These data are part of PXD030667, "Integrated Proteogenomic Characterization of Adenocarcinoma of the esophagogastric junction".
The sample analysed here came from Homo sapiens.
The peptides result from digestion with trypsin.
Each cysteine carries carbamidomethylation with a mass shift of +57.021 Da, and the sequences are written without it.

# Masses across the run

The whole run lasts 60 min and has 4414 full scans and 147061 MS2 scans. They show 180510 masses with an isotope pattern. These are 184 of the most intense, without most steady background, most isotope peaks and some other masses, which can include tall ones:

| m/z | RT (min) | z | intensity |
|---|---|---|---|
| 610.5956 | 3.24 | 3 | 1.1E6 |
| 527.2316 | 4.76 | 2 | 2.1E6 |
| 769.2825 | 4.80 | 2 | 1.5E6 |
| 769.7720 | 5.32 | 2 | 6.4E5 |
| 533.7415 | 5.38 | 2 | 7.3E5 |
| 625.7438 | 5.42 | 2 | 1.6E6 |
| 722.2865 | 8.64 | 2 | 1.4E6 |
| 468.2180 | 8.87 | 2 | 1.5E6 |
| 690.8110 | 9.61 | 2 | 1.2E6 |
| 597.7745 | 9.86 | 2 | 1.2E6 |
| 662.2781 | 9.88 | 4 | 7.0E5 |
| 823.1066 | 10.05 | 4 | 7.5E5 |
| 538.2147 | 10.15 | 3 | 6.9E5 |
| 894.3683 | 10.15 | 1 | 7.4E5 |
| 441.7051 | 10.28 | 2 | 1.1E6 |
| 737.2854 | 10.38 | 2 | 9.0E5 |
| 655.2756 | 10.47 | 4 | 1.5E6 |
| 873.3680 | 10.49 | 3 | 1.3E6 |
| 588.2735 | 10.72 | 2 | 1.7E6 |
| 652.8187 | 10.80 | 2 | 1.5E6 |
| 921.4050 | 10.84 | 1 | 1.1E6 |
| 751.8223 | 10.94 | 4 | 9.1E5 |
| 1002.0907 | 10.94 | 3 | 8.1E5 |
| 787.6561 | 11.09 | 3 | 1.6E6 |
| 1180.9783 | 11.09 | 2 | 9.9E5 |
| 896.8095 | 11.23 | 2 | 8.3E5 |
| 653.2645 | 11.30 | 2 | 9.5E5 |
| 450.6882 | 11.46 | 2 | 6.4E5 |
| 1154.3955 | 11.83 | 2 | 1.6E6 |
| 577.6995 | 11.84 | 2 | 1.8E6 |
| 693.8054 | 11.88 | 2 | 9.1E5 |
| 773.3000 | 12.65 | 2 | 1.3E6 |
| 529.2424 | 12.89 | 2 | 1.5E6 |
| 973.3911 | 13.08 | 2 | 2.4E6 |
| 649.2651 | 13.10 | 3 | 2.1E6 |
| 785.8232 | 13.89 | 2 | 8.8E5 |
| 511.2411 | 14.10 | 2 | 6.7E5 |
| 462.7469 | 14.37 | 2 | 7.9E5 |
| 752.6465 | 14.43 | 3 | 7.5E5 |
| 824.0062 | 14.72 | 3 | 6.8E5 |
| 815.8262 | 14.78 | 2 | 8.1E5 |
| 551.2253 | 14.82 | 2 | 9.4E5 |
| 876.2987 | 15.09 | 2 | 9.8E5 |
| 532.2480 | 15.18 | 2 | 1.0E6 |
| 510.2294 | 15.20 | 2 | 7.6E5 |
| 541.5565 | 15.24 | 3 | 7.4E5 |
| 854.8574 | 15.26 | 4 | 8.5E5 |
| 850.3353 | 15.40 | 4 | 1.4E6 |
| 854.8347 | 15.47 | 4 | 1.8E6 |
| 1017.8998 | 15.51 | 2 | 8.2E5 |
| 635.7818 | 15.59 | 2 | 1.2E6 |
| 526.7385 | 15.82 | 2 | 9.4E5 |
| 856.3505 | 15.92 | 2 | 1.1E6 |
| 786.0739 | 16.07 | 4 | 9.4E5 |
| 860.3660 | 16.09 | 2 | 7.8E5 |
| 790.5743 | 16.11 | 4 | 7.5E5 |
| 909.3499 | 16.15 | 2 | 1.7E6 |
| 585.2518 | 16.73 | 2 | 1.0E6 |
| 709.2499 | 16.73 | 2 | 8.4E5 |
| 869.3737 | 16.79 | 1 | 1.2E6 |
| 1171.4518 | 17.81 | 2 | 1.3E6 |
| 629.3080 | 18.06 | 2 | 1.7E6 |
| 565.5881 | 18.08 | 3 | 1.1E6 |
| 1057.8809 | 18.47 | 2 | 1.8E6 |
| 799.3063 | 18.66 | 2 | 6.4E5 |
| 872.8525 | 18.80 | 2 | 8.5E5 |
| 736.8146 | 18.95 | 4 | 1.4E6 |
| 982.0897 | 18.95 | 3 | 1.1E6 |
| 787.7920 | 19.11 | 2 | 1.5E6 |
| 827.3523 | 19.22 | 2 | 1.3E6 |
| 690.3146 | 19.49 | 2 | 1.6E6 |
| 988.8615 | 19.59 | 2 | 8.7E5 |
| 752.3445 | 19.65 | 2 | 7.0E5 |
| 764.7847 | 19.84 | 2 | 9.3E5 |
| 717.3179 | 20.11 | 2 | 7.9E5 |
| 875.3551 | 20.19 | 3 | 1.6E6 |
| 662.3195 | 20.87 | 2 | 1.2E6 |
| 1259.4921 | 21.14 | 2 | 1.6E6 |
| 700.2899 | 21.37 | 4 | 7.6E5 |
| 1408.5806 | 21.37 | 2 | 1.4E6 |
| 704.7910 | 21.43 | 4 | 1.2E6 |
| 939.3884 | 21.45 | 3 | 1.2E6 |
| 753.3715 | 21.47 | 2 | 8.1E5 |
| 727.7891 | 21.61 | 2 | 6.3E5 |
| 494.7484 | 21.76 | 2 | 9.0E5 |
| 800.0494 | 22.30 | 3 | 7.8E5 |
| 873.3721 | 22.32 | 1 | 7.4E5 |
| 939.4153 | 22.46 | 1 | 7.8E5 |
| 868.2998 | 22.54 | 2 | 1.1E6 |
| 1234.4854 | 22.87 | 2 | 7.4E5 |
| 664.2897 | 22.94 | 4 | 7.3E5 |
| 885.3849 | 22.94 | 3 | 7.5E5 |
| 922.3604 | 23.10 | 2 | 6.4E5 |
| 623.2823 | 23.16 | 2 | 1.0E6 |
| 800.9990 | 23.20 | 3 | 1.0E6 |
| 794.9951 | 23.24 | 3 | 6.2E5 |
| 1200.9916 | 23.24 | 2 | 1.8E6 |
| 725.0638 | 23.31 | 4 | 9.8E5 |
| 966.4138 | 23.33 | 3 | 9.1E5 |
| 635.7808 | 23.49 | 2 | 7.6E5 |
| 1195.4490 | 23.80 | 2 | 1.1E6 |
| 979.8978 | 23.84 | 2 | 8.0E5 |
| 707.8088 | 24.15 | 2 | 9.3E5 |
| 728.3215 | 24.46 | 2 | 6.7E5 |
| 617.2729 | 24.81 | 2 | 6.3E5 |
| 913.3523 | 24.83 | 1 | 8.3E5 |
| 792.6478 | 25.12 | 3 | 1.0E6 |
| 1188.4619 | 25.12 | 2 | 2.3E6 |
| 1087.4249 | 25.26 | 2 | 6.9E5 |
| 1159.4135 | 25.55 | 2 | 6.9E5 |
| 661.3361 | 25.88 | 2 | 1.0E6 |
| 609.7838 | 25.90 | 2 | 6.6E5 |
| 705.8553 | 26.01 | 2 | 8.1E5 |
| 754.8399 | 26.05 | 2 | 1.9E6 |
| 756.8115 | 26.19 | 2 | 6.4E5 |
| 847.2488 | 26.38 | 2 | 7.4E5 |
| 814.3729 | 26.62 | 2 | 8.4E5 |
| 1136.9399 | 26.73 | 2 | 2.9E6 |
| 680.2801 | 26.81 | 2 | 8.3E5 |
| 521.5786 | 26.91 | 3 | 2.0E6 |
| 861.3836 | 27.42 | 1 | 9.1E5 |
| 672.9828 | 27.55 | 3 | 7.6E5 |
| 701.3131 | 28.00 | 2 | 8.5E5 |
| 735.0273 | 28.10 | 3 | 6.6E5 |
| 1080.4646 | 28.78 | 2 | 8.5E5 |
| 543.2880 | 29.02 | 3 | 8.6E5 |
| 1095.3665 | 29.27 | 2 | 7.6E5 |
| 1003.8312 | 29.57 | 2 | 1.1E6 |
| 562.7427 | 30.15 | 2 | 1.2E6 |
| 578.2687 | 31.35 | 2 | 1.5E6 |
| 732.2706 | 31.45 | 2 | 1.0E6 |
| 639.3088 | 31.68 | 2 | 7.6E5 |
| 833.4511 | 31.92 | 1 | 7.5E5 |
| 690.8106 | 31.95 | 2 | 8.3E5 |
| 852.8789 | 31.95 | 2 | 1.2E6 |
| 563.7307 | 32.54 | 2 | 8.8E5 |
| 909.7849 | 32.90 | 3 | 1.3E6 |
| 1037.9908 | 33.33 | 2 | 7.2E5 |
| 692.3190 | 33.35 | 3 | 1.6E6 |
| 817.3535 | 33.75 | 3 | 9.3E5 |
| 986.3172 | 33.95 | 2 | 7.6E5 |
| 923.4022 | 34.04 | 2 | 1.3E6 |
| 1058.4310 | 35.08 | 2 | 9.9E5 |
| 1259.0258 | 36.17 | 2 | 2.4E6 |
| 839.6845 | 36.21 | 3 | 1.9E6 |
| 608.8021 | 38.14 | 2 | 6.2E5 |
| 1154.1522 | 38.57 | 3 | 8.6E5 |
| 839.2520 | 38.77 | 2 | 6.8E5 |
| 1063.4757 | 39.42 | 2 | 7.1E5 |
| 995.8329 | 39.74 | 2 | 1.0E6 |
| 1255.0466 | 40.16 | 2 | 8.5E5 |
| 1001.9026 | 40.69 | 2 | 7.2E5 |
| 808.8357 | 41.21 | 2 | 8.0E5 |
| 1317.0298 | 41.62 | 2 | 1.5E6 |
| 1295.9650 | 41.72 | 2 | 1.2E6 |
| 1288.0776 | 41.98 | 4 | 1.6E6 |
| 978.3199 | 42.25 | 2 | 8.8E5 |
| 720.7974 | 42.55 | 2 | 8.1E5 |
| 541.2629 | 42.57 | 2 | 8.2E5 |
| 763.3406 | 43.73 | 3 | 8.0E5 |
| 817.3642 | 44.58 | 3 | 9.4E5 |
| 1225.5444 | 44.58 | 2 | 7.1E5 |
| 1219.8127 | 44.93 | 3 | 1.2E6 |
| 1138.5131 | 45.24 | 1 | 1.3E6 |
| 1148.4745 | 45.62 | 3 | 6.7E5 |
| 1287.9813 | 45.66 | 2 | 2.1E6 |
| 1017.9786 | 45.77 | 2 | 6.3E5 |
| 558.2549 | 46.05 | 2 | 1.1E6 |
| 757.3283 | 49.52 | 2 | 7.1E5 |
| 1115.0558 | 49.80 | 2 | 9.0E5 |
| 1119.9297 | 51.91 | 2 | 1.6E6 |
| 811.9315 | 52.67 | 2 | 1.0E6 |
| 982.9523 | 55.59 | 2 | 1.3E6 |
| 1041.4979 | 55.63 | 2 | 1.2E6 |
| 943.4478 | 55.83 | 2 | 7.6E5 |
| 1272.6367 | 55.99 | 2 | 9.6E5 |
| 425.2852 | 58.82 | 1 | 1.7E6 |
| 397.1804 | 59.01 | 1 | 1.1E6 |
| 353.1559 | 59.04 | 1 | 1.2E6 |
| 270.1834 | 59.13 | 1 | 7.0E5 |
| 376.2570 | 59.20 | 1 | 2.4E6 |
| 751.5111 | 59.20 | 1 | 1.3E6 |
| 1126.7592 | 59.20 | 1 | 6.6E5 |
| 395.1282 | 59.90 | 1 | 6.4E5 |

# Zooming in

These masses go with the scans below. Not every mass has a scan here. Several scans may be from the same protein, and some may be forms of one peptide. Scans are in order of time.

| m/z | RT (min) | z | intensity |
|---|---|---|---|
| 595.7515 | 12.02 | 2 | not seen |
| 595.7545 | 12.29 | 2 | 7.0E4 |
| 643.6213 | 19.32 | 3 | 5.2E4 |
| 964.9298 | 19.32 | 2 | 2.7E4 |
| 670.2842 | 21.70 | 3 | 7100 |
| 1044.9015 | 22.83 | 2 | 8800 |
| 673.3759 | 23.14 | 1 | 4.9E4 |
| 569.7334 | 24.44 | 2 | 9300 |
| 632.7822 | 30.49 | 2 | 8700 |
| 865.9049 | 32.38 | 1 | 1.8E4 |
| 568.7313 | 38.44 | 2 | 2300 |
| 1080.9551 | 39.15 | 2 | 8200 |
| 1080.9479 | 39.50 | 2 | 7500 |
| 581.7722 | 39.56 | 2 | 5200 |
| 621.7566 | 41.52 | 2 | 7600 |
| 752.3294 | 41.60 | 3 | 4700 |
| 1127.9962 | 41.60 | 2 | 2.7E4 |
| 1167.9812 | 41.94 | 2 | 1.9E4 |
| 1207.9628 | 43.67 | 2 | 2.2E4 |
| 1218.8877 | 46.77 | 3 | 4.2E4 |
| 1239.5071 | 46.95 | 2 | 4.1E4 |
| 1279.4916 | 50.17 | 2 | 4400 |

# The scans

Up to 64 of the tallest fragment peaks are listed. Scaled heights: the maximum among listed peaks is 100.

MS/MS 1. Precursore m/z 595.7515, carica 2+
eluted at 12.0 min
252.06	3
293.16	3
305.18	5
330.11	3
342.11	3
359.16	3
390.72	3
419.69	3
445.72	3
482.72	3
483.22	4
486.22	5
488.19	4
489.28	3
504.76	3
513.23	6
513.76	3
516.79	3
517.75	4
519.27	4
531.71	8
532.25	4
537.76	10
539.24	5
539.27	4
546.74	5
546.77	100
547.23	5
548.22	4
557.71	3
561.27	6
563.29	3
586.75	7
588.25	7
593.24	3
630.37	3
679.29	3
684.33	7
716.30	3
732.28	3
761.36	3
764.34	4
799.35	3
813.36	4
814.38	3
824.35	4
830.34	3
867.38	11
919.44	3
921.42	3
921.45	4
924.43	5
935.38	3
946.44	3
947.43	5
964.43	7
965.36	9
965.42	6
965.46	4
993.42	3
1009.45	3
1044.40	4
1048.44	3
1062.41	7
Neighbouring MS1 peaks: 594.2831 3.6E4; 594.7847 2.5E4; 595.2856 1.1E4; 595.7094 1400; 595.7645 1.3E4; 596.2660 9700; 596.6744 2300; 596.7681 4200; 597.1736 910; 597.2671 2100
Annotation:
684.33,y6
813.36,y7 +E
1044.40,b9
946.44,b9-H3PO4
546.77,precursor-H3PO4 2+
586.75,precursor-H2O 2+
Putative peptide: S[Phospho]PLEHSSPEK (confidence 90%)

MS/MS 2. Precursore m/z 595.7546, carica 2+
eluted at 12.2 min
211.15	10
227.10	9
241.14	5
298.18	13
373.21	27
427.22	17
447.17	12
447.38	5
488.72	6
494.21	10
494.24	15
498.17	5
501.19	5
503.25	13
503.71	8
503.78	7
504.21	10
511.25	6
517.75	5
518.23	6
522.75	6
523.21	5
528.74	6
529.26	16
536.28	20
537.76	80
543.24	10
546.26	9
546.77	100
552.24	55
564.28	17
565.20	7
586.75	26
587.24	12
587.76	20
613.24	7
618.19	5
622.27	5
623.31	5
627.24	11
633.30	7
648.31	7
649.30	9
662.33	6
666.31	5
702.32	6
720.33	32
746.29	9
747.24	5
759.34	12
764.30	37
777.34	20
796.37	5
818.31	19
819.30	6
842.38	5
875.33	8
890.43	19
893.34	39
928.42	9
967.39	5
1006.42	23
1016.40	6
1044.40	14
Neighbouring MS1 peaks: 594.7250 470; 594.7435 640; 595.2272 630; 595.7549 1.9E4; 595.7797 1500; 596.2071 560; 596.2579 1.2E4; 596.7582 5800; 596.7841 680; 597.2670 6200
Annotation:
373.21,y3 +PEK
627.24,y5 +SS[Phospho]
764.30,y6 +H
893.34,y7 +E
447.17,y7 2+
1006.42,y8 +L
552.24,y9 2+ +P
298.18,b3 +SPL
427.22,b4 +E
564.28,b5 +H
818.31,b7 +SS[Phospho]
1044.40,b9 +PE
529.26,y5-H3PO4
666.31,y6-H3PO4
746.29,y6-H2O
875.33,y7-H2O
503.25,y9-H3PO4 2+
543.24,y9-H2O 2+
633.30,b6-H2O
720.33,b7-H3PO4
536.28,a5
1016.40,a9
546.77,precursor-H3PO4 2+
586.75,precursor-H2O 2+
587.24,precursor-NH3 2+
211.15,PL internal
227.10,PE internal
Putative peptide: SPLEHSS[Phospho]PEK (confidence 80%); SPLEHS[Phospho]SPEK (confidence 15%)
The peaks do not settle the modification site.

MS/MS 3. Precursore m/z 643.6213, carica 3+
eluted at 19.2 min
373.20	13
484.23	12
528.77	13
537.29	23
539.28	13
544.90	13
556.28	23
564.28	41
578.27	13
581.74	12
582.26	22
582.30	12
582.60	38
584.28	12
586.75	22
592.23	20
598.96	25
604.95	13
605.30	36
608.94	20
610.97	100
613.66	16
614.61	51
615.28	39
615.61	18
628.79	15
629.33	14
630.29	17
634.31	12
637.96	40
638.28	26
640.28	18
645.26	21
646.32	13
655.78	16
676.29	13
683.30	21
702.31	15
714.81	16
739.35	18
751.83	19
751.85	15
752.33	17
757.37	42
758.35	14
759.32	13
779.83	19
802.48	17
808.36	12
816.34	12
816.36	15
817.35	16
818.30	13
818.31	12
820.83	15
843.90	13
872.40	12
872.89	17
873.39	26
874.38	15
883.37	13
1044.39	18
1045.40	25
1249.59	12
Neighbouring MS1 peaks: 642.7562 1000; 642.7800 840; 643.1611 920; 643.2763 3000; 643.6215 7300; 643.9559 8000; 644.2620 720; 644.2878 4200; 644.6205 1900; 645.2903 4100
Annotation:
373.20,y3 +PEK
757.37,y7
556.28,y10 2+ +PEK
683.30,y12 2+ +SS[Phospho]
751.83,y13 2+ +H
816.36,y14 2+ +E
872.89,y15 2+ +L
614.61,y16 3+ +P
564.28,b5
818.31,b7 +SS[Phospho]
1044.39,b9 +PE
586.75,b10 2+ +K
539.28,y5-H2O
739.35,y7-H2O
634.31,y12-H3PO4 2+
883.37,b16-NH3 2+
610.97,precursor-H3PO4 3+
637.96,precursor-NH3 3+
484.23,PEKE internal
Putative peptide: SPLEHSS[Phospho]PEKEAPSPEK (confidence 70%); SPLEHS[Phospho]SPEKEAPSPEK (confidence 30%)
The peaks do not settle the modification site.

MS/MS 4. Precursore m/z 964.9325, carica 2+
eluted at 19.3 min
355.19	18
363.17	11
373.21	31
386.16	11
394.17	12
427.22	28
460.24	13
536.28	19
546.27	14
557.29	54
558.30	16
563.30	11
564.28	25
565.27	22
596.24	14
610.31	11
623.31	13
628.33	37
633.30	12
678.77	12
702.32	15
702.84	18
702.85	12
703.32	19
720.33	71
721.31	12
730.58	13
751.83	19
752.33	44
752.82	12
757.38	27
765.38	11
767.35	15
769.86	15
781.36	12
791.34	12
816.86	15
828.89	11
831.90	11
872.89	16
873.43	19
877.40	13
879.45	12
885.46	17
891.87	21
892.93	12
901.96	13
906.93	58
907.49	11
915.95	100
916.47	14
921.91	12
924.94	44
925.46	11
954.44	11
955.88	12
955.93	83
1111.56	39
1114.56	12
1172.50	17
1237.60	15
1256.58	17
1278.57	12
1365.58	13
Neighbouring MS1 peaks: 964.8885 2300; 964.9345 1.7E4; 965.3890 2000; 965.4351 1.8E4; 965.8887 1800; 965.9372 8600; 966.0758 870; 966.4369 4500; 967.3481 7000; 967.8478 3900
Annotation:
373.21,y3 +PEK
460.24,y4 +S
557.29,y5 +P
628.33,y6 +A
757.38,y7 +E
885.46,y8 +K
1111.56,y10 +PE
1278.57,y11 +S[Phospho]
1365.58,y12 +S
751.83,y13 2+ +H
872.89,y15 2+ +LE
427.22,b4
564.28,b5 +H
1172.50,b10
891.87,b16 2+
355.19,y3-H2O
610.31,y6-H2O
702.84,y13-H3PO4 2+
546.27,b5-H2O
633.30,b6-H2O
720.33,b7-H3PO4
536.28,a5
915.95,precursor-H3PO4 2+
955.93,precursor-H2O 2+
Putative peptide: SPLEHSS[Phospho]PEKEAPSPEK (confidence 95%); SPLEHS[Phospho]SPEKEAPSPEK (confidence 5%)
The peaks do not settle the modification site.

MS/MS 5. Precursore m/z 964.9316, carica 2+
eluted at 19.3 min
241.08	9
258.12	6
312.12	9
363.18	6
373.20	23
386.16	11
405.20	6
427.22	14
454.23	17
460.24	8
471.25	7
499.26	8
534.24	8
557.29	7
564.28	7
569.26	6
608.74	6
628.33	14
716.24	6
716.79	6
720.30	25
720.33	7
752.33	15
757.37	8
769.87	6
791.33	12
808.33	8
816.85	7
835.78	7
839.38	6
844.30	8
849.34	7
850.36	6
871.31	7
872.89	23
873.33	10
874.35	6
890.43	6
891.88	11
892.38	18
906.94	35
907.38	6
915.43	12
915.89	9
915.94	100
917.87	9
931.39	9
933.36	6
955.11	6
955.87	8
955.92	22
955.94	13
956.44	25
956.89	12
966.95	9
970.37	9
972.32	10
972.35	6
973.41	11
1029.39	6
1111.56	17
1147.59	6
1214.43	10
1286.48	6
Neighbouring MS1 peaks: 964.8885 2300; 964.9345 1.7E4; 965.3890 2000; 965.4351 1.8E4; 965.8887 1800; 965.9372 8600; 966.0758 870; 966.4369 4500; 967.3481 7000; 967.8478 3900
Same precursor as scan 4 and at about the same time. Recurring here: scan 4's b16 2+, y3, y4, y5, y6, y7, y10 and y15 2+.
Annotation:
373.20,y3 +PEK
460.24,y4 +S
557.29,y5 +P
628.33,y6 +A
757.37,y7 +E
1111.56,y10 +PEK
872.89,y15 2+
427.22,b4
564.28,b5 +H
891.88,b16 2+
720.33,b7-H3PO4
915.94,precursor-H3PO4 2+
955.92,precursor-H2O 2+
956.44,precursor-NH3 2+
892.38,b16 2+ 13C
Putative peptide: SPLEHSS[Phospho]PEKEAPSPEK (confidence 75%); SPLEHS[Phospho]SPEKEAPSPEK (confidence 20%)
The peaks do not settle the modification site.

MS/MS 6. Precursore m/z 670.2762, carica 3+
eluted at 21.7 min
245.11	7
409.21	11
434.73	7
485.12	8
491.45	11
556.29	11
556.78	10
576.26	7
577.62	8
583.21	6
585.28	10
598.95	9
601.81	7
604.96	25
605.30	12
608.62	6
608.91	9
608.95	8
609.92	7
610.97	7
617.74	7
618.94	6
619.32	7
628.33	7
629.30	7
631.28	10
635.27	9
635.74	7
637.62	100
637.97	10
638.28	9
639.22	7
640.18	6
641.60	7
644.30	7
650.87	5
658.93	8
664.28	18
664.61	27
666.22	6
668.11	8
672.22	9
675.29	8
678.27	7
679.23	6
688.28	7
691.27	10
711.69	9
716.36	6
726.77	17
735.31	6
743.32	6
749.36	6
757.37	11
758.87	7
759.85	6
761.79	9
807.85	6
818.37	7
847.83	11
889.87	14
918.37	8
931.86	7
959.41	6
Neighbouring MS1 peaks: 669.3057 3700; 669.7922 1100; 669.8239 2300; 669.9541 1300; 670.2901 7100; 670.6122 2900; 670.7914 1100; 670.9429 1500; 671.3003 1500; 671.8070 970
Relative to scan 4, the neutral mass is about 79.96 Da heavier. Recurring here: that scan's y6 and y7. Moved by the same mass, divided by the ion's charge: scan 4's b16 2+ to 931.86.
Annotation:
628.33,y6
757.37,y7 +E
556.29,y10 2+ +PEK
691.27,b11 2+
726.77,b12 2+ +A
931.86,b16 2+
434.73,y8-NH3 2+
631.28,y11-NH3 2+
743.32,y13-NH3 2+
807.85,y14-NH3 2+
409.21,b4-H3PO4
617.74,b10-H2O 2+
818.37,b15-H3PO4 2+
637.62,precursor-H3PO4 3+
664.28,precursor-H2O 3+
664.61,precursor-NH3 3+
Putative peptide: S[Phospho]PLEHSS[Phospho]PEKEAPSPEK (confidence 55%); S[Phospho]PLEHS[Phospho]SPEKEAPSPEK (confidence 20%); SPLEHS[Phospho]S[Phospho]PEKEAPSPEK (confidence 15%)
The peaks do not settle the modification site.

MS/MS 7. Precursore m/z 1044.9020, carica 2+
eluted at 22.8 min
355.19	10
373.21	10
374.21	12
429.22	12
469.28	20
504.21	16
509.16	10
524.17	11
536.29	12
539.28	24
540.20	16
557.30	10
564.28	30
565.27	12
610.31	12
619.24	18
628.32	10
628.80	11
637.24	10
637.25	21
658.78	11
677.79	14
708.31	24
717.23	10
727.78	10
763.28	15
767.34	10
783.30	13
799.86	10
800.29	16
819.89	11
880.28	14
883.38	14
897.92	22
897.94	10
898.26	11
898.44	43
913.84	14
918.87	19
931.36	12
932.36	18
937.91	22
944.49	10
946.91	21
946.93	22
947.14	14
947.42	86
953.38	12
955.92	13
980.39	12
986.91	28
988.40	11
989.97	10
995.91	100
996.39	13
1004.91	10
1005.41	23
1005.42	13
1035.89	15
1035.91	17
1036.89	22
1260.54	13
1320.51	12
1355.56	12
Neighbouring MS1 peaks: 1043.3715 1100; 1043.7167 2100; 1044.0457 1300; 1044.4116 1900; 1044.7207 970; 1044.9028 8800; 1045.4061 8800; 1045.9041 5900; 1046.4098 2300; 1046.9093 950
Annotation:
373.21,y3 +PEK
540.20,y4 +S[Phospho]
637.25,y5 +P
708.31,y6 +A
564.28,b5
898.26,b7 +S[Phospho]S[Phospho]
355.19,y3-H2O
539.28,y5-H3PO4
619.24,y5-H2O
610.31,y6-H3PO4
947.42,y8-H2O
1260.54,y11-H3PO4
800.29,b7-H3PO4
880.28,b7-H2O
677.79,b12-H3PO4 2+
995.91,precursor-H3PO4 2+
1035.89,precursor-H2O 2+
Putative peptide: SPLEHS[Phospho]S[Phospho]PEKEAPS[Phospho]PEK (confidence 45%); S[Phospho]PLEHSS[Phospho]PEKEAPS[Phospho]PEK (confidence 40%); S[Phospho]PLEHS[Phospho]SPEKEAPS[Phospho]PEK (confidence 5%)
The peaks do not settle the modification site.

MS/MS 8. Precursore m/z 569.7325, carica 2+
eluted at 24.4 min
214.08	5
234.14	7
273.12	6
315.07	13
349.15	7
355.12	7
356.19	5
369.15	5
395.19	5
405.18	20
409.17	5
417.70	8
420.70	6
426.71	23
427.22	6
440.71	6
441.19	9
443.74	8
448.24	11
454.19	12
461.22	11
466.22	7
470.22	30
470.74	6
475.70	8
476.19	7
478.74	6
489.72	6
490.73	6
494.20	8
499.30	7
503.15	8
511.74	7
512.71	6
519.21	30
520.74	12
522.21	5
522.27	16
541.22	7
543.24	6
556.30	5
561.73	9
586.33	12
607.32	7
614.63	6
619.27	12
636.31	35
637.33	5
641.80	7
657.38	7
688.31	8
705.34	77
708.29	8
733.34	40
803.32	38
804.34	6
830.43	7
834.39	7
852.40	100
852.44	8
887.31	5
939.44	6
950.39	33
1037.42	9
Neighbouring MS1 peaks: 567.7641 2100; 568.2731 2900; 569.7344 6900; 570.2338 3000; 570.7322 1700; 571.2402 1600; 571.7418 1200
Annotation:
234.14,y2 +SK
448.24,y4 +DV
636.31,y6 +TS
803.32,y7 +S[Phospho]
950.39,y8 +F
1037.42,y9 +S
519.21,y9 2+
503.15,b4
705.34,y7-H3PO4
852.40,y8-H3PO4
426.71,y8-H3PO4 2+
939.44,y9-H3PO4
470.22,y9-H3PO4 2+
405.18,b4-H3PO4
708.29,b7-H3PO4
887.31,b8-H2O
520.74,precursor-H3PO4 2+
315.07,FS[Phospho] internal
Putative peptide: TSFS[Phospho]TSDVSK (confidence 95%)

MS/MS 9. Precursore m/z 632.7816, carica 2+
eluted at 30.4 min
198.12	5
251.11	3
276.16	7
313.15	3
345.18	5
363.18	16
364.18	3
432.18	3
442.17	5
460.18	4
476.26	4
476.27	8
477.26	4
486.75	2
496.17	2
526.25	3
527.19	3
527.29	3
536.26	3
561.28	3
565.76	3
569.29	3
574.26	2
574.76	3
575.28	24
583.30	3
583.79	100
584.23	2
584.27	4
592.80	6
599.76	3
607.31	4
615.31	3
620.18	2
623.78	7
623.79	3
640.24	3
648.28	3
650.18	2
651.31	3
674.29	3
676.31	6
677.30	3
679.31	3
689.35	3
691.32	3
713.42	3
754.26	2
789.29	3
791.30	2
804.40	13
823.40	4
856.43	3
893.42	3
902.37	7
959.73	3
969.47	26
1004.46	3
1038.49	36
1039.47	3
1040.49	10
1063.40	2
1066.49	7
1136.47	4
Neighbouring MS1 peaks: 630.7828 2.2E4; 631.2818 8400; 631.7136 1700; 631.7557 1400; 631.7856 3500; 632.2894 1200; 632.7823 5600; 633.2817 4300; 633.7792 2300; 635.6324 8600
Annotation:
363.18,y3 +SEK
476.27,y4 +I
607.31,y5 +M
969.47,y8 +FSQ
1136.47,y9 +S[Phospho]
789.29,b6
902.37,b7 +I
345.18,y3-H2O
1038.49,y9-H3PO4
198.12,b2-H3PO4
640.24,b5-H2O
691.32,b6-H3PO4
804.40,b7-H3PO4
583.79,precursor-H3PO4 2+
623.78,precursor-H2O 2+
Putative peptide: KS[Phospho]FSQMISEK (confidence 95%)

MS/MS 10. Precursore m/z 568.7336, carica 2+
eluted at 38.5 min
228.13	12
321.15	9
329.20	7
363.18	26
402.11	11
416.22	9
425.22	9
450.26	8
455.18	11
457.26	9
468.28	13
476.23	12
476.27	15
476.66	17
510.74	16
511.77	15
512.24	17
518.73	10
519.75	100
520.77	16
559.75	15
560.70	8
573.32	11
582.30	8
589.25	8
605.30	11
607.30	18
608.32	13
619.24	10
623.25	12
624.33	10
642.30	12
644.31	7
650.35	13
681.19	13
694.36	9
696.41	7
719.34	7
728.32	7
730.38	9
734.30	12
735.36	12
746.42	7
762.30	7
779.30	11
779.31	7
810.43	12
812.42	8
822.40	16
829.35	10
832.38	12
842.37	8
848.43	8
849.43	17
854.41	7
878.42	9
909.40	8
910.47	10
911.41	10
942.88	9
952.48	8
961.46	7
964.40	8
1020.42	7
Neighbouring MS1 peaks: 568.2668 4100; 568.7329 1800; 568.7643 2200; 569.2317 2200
Against scan 9, this peptide measures about 128.10 Da lighter. Shared peaks include that scan's y3, y4 and y5.
Annotation:
363.18,y3 +SEK
476.27,y4 +I
607.30,y5 +M
735.36,y6 +Q
822.40,y7 +S
402.11,b3 +S[Phospho]FS
476.23,y8-H2O 2+
519.75,precursor-H3PO4 2+
Putative peptide: S[Phospho]FSQMISEK (confidence 95%)

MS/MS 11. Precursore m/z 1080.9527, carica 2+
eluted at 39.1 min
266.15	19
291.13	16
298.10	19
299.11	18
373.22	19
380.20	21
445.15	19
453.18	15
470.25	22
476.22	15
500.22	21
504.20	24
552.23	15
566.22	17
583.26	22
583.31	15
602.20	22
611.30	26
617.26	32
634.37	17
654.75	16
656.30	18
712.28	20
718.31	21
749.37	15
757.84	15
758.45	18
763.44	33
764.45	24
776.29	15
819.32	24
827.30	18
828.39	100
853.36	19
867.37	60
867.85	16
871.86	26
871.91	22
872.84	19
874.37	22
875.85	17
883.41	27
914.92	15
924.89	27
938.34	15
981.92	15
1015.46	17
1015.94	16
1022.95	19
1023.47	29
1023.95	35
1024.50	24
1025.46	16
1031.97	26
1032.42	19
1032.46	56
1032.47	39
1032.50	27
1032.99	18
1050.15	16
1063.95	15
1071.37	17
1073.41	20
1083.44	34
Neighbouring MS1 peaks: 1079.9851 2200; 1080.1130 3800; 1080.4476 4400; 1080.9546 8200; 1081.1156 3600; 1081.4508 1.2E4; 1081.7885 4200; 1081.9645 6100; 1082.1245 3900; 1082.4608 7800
Annotation:
291.13,y3 +TNG
476.22,y5 +GQ
828.39,y9
602.20,b4
871.86,b15 2+
617.26,y7-NH3
1031.97,precursor-H3PO4 2+
1032.47,precursor-H3PO4 2+ 13C
Putative peptide: RY[Phospho]SDPPTYCLPPASGQTNG (confidence 65%); RYS[Phospho]DPPTYCLPPASGQTNG (confidence 15%); RYSDPPTY[Phospho]CLPPASGQTNG (confidence 5%); anything else (confidence 15%)
The peaks do not settle the modification site.

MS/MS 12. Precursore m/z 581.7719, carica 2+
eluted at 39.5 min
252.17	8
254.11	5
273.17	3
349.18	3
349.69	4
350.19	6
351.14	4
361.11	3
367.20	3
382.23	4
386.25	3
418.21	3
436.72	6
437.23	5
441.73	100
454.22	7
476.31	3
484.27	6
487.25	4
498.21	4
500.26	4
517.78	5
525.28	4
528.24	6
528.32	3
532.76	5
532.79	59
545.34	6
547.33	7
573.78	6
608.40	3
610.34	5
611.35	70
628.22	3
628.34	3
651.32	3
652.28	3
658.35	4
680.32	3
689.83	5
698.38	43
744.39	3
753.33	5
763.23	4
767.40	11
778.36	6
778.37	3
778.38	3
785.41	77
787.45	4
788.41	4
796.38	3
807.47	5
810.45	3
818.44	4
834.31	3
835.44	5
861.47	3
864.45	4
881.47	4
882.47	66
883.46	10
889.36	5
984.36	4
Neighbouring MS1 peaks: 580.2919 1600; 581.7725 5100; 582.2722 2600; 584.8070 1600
Annotation:
611.35,y5
698.38,y6 +S
349.69,y6 2+
785.41,y7 +S
882.47,y8 +P
441.73,y8 2+
767.40,y7-H2O
864.45,y8-H2O
367.20,b4-H3PO4
454.22,b5-H3PO4
680.32,b7-H3PO4
532.79,precursor-H3PO4 2+
Putative peptide: S[Phospho]LPSSPELPR (confidence 99%)

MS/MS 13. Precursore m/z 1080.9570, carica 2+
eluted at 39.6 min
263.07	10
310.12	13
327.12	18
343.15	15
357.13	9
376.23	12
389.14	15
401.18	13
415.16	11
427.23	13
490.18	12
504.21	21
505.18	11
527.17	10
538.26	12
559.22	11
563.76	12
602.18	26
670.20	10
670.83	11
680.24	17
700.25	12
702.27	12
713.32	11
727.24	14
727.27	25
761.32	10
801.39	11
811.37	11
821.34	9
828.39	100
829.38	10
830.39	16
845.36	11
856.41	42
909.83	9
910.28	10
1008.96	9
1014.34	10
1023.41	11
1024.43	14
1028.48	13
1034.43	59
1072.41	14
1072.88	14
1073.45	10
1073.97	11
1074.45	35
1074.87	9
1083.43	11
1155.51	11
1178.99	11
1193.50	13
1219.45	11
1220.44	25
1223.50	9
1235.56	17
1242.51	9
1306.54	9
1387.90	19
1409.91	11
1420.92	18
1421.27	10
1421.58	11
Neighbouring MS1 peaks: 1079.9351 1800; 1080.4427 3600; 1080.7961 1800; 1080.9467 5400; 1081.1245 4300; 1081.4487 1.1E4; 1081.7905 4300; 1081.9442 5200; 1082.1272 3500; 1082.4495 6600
Annotation:
828.39,y9
1220.44,b9
401.18,y4-H2O
713.32,y8-H2O
811.37,y9-NH3
504.21,b4-H3PO4
1235.56,b10-H3PO4
1034.43,b18-H2O 2+
538.26,PPASGQ internal
Putative peptide: RYS[Phospho]DPPTYCLPPASGQTNG (confidence 45%); RYSDPPT[Phospho]YCLPPASGQTNG (confidence 15%); anything else (confidence 40%)
The peaks do not settle the modification site.

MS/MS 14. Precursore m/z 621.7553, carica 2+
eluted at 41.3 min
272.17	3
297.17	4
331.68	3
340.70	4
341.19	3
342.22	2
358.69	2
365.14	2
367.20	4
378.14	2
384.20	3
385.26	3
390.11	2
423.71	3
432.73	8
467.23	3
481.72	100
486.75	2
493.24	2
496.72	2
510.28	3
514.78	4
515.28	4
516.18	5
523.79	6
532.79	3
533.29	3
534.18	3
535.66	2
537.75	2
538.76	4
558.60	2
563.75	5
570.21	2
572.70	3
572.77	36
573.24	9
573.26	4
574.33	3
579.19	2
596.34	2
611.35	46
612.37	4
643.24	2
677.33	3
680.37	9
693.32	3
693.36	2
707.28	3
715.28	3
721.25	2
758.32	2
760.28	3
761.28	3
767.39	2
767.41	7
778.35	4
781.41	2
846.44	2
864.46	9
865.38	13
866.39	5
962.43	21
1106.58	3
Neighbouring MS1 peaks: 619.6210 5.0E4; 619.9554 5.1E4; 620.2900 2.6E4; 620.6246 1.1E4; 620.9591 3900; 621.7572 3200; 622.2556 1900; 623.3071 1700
Relative to scan 12, this peptide measures about 79.97 Da heavier. Recurring here: that scan's y5. Moved by the same mass, divided by the ion's charge: scan 12's y6 to 778.35, y7 to 865.38, y8 to 962.43, y8 2+ to 481.72.
Annotation:
272.17,y2 +PR
385.26,y3 +L
611.35,y5 +PE
778.35,y6 +S[Phospho]
865.38,y7 +S
962.43,y8 +P
481.72,y8 2+
378.14,b3 +S[Phospho]LP
680.37,y6-H3PO4
340.70,y6-H3PO4 2+
767.41,y7-H3PO4
384.20,y7-H3PO4 2+
864.46,y8-H3PO4
432.73,y8-H3PO4 2+
367.20,b4-H3PO4
760.28,b7-H3PO4
572.77,precursor-H3PO4 2+
Putative peptide: S[Phospho]LPSS[Phospho]PELPR (confidence 99%)

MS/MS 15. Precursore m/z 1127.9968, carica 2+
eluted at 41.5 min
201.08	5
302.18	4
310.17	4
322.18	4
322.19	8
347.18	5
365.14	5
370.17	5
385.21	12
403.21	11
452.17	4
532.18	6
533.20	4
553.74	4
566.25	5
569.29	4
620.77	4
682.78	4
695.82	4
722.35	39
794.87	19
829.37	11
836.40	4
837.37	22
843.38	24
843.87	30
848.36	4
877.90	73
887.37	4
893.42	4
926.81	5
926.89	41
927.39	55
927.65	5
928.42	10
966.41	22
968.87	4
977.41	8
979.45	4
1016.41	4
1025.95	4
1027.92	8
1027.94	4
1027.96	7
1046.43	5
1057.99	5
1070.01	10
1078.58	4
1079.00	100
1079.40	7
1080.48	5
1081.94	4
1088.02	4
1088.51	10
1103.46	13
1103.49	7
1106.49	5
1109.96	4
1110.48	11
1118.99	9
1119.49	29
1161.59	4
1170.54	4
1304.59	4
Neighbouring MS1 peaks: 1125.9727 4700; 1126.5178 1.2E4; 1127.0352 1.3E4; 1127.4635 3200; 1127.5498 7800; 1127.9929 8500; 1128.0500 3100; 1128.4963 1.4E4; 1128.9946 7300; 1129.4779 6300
Annotation:
322.19,y2 +FR
566.25,y4 +ED
722.35,y6 +GV
837.37,y7 +D
966.41,y8 +E
1103.46,y9 +H
695.82,y12 2+ +SSL
794.87,y14 2+ +PT
926.89,y16 2+ +PS[Phospho]
977.41,y17 2+ +T
1027.94,y18 2+ +T
403.21,b4
829.37,y15-H3PO4 2+
877.90,y16-H3PO4 2+
928.42,y17-H3PO4 2+
385.21,b4-H2O
569.29,b6-H3PO4
1079.00,precursor-H3PO4 2+
1118.99,precursor-H2O 2+
1119.49,precursor-NH3 2+
927.39,y16 2+ 13C
Putative peptide: LSTTPS[Phospho]PTSSLHEDGVEDFR (confidence 95%)

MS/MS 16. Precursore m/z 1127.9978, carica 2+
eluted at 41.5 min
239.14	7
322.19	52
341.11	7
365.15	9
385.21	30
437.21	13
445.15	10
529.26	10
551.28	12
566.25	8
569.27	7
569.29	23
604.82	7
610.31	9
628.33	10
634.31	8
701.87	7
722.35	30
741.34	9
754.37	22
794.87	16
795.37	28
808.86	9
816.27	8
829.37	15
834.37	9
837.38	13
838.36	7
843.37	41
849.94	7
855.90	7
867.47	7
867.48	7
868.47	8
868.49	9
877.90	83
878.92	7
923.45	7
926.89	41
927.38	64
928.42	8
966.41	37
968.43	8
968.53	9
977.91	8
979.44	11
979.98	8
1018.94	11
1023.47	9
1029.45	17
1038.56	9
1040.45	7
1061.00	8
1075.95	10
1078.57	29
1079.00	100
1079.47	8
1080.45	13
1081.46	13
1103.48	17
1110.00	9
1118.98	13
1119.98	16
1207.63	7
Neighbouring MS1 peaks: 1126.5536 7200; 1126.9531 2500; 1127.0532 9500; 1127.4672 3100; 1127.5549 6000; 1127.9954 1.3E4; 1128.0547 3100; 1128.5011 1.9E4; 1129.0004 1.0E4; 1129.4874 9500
The same precursor as scan 15 and at about the same time. Shared peaks include that scan's y2, y4, y6, y7, y8, y9, y14 2+ and y16 2+.
Annotation:
322.19,y2 +FR
437.21,y3 +D
566.25,y4 +E
722.35,y6 +GV
837.38,y7 +D
966.41,y8 +E
1103.48,y9 +H
794.87,y14 2+
926.89,y16 2+ +PS[Phospho]
829.37,y15-H3PO4 2+
877.90,y16-H3PO4 2+
928.42,y17-H3PO4 2+
1018.94,y18-H2O 2+
385.21,b4-H2O
569.29,b6-H3PO4
1079.00,precursor-H3PO4 2+
1118.98,precursor-H2O 2+
795.37,y14 2+ 13C
927.38,y16 2+ 13C
Putative peptide: LSTTPS[Phospho]PTSSLHEDGVEDFR (confidence 95%)

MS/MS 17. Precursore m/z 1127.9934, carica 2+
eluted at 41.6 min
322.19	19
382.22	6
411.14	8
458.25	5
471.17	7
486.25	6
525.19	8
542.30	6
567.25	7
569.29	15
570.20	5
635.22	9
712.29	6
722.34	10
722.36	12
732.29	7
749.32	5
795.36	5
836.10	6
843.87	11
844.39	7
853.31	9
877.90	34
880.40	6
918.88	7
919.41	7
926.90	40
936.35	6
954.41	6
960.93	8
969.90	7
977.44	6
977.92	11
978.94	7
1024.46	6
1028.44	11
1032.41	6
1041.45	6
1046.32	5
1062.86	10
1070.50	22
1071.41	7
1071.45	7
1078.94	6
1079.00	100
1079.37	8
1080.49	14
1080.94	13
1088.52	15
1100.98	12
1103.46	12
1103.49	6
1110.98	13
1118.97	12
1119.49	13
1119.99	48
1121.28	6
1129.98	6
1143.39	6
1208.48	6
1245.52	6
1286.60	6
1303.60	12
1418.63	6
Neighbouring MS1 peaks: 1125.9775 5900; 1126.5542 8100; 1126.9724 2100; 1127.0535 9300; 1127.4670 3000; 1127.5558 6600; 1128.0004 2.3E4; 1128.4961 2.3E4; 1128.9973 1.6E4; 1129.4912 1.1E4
The same precursor as scan 15 and at about the same time. Recurring here: scan 15's y2, y6, y9 and y16 2+.
Annotation:
322.19,y2 +FR
722.34,y6
1103.46,y9 +HED
1303.60,y11 +SL
926.90,y16 2+
1071.45,y19 2+ +STT
1418.63,b13
877.90,y16-H3PO4 2+
978.94,y18-H3PO4 2+
569.29,b6-H3PO4
1079.00,precursor-H3PO4 2+
1118.97,precursor-H2O 2+
1119.49,precursor-NH3 2+
Putative peptide: LSTTPS[Phospho]PTSSLHEDGVEDFR (confidence 50%); LSTTPSPTS[Phospho]SLHEDGVEDFR (confidence 30%); anything else (confidence 20%)
The peaks do not settle the modification site.

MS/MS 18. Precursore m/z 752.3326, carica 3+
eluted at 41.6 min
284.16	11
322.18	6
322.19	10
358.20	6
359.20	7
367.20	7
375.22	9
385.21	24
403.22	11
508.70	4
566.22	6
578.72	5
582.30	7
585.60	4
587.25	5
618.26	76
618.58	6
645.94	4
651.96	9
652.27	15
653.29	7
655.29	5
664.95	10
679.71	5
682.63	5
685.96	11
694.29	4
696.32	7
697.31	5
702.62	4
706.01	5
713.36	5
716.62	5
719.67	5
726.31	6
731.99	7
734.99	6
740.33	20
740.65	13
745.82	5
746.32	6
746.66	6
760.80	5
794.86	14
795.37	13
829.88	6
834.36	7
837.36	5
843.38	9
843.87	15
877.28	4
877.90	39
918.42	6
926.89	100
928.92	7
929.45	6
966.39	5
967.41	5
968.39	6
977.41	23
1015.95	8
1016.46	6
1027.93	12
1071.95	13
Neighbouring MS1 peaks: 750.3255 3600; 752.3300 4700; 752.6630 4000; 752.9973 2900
The same neutral mass as scan 15, in a different charge state and at about the same time. The peaks in common include that scan's b4, y2, y7, y14 2+, y16 2+, y17 2+ and y18 2+.
Annotation:
322.19,y2 +FR
837.36,y7
794.86,y14 2+
926.89,y16 2+ +PS[Phospho]
977.41,y17 2+ +T
1027.93,y18 2+ +T
403.22,b4
967.41,b18 2+
877.90,y16-H3PO4 2+
284.16,b3-H2O
385.21,b4-H2O
918.42,b18-H3PO4 2+
375.22,a4
719.67,precursor-H3PO4 3+
746.32,precursor-H2O 3+
746.66,precursor-NH3 3+
Putative peptide: LSTTPS[Phospho]PTSSLHEDGVEDFR (confidence 80%); anything else (confidence 20%)

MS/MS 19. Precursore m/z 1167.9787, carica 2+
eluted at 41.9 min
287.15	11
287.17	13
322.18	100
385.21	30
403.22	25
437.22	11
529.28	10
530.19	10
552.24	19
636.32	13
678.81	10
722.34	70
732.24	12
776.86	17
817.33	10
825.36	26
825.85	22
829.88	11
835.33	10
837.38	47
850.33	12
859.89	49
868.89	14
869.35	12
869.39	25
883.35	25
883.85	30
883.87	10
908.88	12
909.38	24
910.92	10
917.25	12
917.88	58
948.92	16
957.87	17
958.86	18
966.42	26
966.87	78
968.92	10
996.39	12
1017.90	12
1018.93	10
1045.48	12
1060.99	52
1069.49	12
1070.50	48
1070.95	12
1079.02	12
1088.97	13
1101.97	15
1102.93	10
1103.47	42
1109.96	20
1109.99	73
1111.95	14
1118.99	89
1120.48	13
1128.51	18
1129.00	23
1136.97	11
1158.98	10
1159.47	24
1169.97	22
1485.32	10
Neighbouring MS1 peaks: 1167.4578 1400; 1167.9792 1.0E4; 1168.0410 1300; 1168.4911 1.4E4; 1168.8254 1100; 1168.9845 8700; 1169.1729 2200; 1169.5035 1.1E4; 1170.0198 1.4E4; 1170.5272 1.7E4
Annotation:
322.18,y2 +FR
437.22,y3 +D
722.34,y6 +GVE
837.38,y7 +D
966.42,y8 +E
1103.47,y9 +H
966.87,y16 2+
403.22,b4
825.85,y14-H3PO4 2+
869.35,y15-H3PO4 2+
917.88,y16-H3PO4 2+
957.87,y16-H2O 2+
1018.93,y18-H3PO4 2+
1102.93,y19-NH3 2+
385.21,b4-H2O
1118.99,precursor-H3PO4 2+
1158.98,precursor-H2O 2+
1159.47,precursor-NH3 2+
Putative peptide: LSTTPSPTS[Phospho]S[Phospho]LHEDGVEDFR (confidence 45%); LSTTPSPT[Phospho]S[Phospho]SLHEDGVEDFR (confidence 20%); LSTTPSPT[Phospho]SS[Phospho]LHEDGVEDFR (confidence 15%); LSTTPS[Phospho]PTSS[Phospho]LHEDGVEDFR (confidence 5%)
The peaks do not settle the modification site.

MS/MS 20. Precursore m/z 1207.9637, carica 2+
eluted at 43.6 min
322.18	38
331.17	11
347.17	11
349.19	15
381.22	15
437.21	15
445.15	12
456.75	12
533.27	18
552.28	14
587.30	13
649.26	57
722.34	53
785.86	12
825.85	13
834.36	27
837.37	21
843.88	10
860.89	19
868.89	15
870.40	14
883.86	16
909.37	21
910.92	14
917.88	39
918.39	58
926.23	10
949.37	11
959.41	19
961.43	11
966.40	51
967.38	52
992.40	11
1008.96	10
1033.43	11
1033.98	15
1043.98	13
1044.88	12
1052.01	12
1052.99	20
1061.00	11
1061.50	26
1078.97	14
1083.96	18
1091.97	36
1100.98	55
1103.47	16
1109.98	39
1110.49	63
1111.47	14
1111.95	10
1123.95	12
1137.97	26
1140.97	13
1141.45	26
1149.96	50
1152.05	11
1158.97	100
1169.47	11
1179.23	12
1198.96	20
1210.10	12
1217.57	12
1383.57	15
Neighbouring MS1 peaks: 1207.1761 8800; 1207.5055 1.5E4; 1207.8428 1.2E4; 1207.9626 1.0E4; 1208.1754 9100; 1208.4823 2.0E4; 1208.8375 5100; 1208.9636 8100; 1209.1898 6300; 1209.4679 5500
Annotation:
322.18,y2 +FR
437.21,y3 +D
722.34,y6 +GVE
837.37,y7 +D
966.40,y8 +E
1103.47,y9 +H
1383.57,y11 +S[Phospho]L
949.37,y8-NH3
785.86,y14-H3PO4 2+
825.85,y14-H2O 2+
917.88,y16-H3PO4 2+
649.26,b6-H3PO4
1158.97,precursor-H3PO4 2+
1198.96,precursor-H2O 2+
918.39,y16-H3PO4 2+ 13C
Putative peptide: LS[Phospho]TTPS[Phospho]PTSS[Phospho]LHEDGVEDFR (confidence 25%); LSTT[Phospho]PS[Phospho]PTSS[Phospho]LHEDGVEDFR (confidence 20%); LST[Phospho]TPS[Phospho]PTSS[Phospho]LHEDGVEDFR (confidence 15%); LS[Phospho]TTPS[Phospho]PTS[Phospho]SLHEDGVEDFR (confidence 5%); anything else (confidence 35%)
The peaks do not settle the modification site.

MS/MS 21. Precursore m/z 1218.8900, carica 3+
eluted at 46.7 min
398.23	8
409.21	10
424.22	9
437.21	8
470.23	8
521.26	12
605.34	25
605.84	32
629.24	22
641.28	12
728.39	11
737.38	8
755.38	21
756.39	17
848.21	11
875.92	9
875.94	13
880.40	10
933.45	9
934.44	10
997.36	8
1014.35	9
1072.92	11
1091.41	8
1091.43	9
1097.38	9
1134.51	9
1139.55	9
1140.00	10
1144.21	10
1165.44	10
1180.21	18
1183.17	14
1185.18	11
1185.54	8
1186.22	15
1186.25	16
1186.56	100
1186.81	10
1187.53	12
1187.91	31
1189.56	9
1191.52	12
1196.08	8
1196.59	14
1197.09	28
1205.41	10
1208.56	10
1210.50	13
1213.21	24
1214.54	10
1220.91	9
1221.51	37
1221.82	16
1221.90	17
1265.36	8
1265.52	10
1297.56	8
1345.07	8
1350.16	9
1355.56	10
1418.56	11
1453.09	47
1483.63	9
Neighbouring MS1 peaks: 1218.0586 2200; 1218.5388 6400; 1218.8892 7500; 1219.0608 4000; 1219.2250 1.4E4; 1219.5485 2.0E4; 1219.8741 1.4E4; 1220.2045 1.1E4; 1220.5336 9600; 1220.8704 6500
Annotation: -
Putative peptide: no reliable match

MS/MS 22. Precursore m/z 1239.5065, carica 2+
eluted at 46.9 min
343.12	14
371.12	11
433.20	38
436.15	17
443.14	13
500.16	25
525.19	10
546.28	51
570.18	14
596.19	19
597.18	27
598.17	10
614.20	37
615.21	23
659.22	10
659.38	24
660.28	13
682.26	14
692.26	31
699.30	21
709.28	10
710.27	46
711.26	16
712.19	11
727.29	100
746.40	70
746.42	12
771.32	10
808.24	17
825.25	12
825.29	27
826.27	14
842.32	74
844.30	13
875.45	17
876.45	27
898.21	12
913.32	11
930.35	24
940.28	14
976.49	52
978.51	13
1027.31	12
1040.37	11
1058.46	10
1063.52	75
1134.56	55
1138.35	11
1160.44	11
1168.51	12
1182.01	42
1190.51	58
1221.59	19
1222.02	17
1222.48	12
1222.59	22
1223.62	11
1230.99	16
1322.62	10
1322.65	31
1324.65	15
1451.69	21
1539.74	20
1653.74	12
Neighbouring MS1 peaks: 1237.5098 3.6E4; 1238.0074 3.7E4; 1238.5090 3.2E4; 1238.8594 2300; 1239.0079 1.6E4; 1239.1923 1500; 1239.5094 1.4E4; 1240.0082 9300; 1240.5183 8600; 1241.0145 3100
Annotation:
433.20,y3 +EER
546.28,y4 +L
659.38,y5 +L
746.40,y6 +S
875.45,y7 +E
976.49,y8 +T
1063.52,y9 +S
1134.56,y10 +A
1221.59,y11 +S
1322.65,y12 +T
1451.69,y13 +E
1653.74,y15 +DS
712.19,b6
825.25,b7 +L
940.28,b8 +D
1027.31,b9 +S
371.12,b4-H3PO4
500.16,b5-H3PO4
614.20,b6-H3PO4
727.29,b7-H3PO4
808.24,b7-NH3
842.32,b8-H3PO4
1138.35,b10-H2O
1190.51,precursor-H3PO4 2+
1230.99,precursor-NH3 2+
1222.59,y11 13C
Putative peptide: GS[Phospho]DEENLDSETSASTESLLEER (confidence 99%)

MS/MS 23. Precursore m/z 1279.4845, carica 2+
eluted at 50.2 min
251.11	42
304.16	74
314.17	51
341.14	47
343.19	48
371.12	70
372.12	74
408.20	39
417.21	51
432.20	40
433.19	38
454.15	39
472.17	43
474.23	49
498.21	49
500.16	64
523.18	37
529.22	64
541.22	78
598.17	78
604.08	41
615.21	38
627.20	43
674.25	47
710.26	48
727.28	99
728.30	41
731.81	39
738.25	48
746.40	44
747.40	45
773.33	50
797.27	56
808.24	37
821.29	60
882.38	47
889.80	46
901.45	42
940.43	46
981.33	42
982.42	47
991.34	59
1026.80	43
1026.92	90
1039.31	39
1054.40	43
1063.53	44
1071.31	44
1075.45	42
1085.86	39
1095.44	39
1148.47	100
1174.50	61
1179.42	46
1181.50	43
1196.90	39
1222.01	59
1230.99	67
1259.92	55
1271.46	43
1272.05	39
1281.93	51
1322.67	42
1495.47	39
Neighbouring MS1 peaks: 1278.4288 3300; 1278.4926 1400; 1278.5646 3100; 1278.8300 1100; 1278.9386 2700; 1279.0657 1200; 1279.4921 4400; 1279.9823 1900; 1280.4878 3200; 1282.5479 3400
Annotation:
304.16,y2 +ER
746.40,y6
1063.53,y9 +STE
1495.47,b13
371.12,b4-H3PO4
500.16,b5-H3PO4
727.28,b7-H3PO4
808.24,b7-NH3
Putative peptide: GS[Phospho]DEENLDS[Phospho]ETSASTESLLEER (confidence 25%); GS[Phospho]DEENLDSETS[Phospho]ASTESLLEER (confidence 20%); GS[Phospho]DEENLDSET[Phospho]SASTESLLEER (confidence 15%); GSDEENLDS[Phospho]ETS[Phospho]ASTESLLEER (confidence 15%); anything else (confidence 25%)
The peaks do not settle the modification site.

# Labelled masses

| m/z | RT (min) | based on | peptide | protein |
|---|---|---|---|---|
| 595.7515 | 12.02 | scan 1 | S[Phospho]PLEHSSPEK | MYO9B |
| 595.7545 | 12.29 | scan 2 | SPLEHSS[Phospho]PEK (site uncertain) | MYO9B |
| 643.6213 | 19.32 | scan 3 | SPLEHSS[Phospho]PEKEAPSPEK (site uncertain) | MYO9B |
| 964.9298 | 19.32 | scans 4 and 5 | SPLEHSS[Phospho]PEKEAPSPEK (site uncertain) | MYO9B |
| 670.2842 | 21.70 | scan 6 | S[Phospho]PLEHSS[Phospho]PEKEAPSPEK (site uncertain) | MYO9B |
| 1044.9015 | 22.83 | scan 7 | SPLEHS[Phospho]S[Phospho]PEKEAPS[Phospho]PEK (site uncertain) | MYO9B |
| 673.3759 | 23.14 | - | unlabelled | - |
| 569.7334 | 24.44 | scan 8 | TSFS[Phospho]TSDVSK | MYO9B |
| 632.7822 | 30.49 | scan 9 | KS[Phospho]FSQMISEK | MYO9B |
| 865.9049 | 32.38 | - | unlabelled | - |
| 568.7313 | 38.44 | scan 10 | S[Phospho]FSQMISEK | MYO9B |
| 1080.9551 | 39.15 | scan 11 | RY[Phospho]SDPPTYCLPPASGQTNG (site uncertain) | MYO9B |
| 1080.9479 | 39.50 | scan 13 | RYS[Phospho]DPPTYCLPPASGQTNG (only a guess) | MYO9B, if the peptide is right |
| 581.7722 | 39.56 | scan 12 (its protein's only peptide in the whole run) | S[Phospho]LPSSPELPR | TESK1 (rests on one peptide) |
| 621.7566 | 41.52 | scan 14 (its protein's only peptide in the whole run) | S[Phospho]LPSS[Phospho]PELPR | TESK1 (rests on one peptide) |
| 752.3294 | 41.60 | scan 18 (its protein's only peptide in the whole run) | LSTTPS[Phospho]PTSSLHEDGVEDFR (uncertain) | TOX4, if the peptide is right (rests on one peptide) |
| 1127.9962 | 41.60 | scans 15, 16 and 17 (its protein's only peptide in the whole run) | LSTTPS[Phospho]PTSSLHEDGVEDFR | TOX4 (rests on one peptide) |
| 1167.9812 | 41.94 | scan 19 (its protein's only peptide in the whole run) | LSTTPSPTS[Phospho]S[Phospho]LHEDGVEDFR (site uncertain) | TOX4 (rests on one peptide) |
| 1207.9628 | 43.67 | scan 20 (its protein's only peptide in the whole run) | LS[Phospho]TTPS[Phospho]PTSS[Phospho]LHEDGVEDFR (only a guess) | TOX4, if the peptide is right (rests on one peptide) |
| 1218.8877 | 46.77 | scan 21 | unlabelled | - |
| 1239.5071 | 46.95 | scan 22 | GS[Phospho]DEENLDSETSASTESLLEER | MYO9B |
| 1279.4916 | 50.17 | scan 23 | GS[Phospho]DEENLDS[Phospho]ETSASTESLLEER (only a guess) | MYO9B, if the peptide is right |

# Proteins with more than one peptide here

- Scans 1, 2, 3, 4, 5, 6, 7, 8, 9, 10, 11 and 22: 7 peptides of Unconventional myosin-IXb (MYO9B, Q13459). These scans cover residues 1042-1051, 1109-1125, 1353-1362, 1991-2012 and 2139-2157 of its 2157 residues. Scans 13 and 23 may belong here too.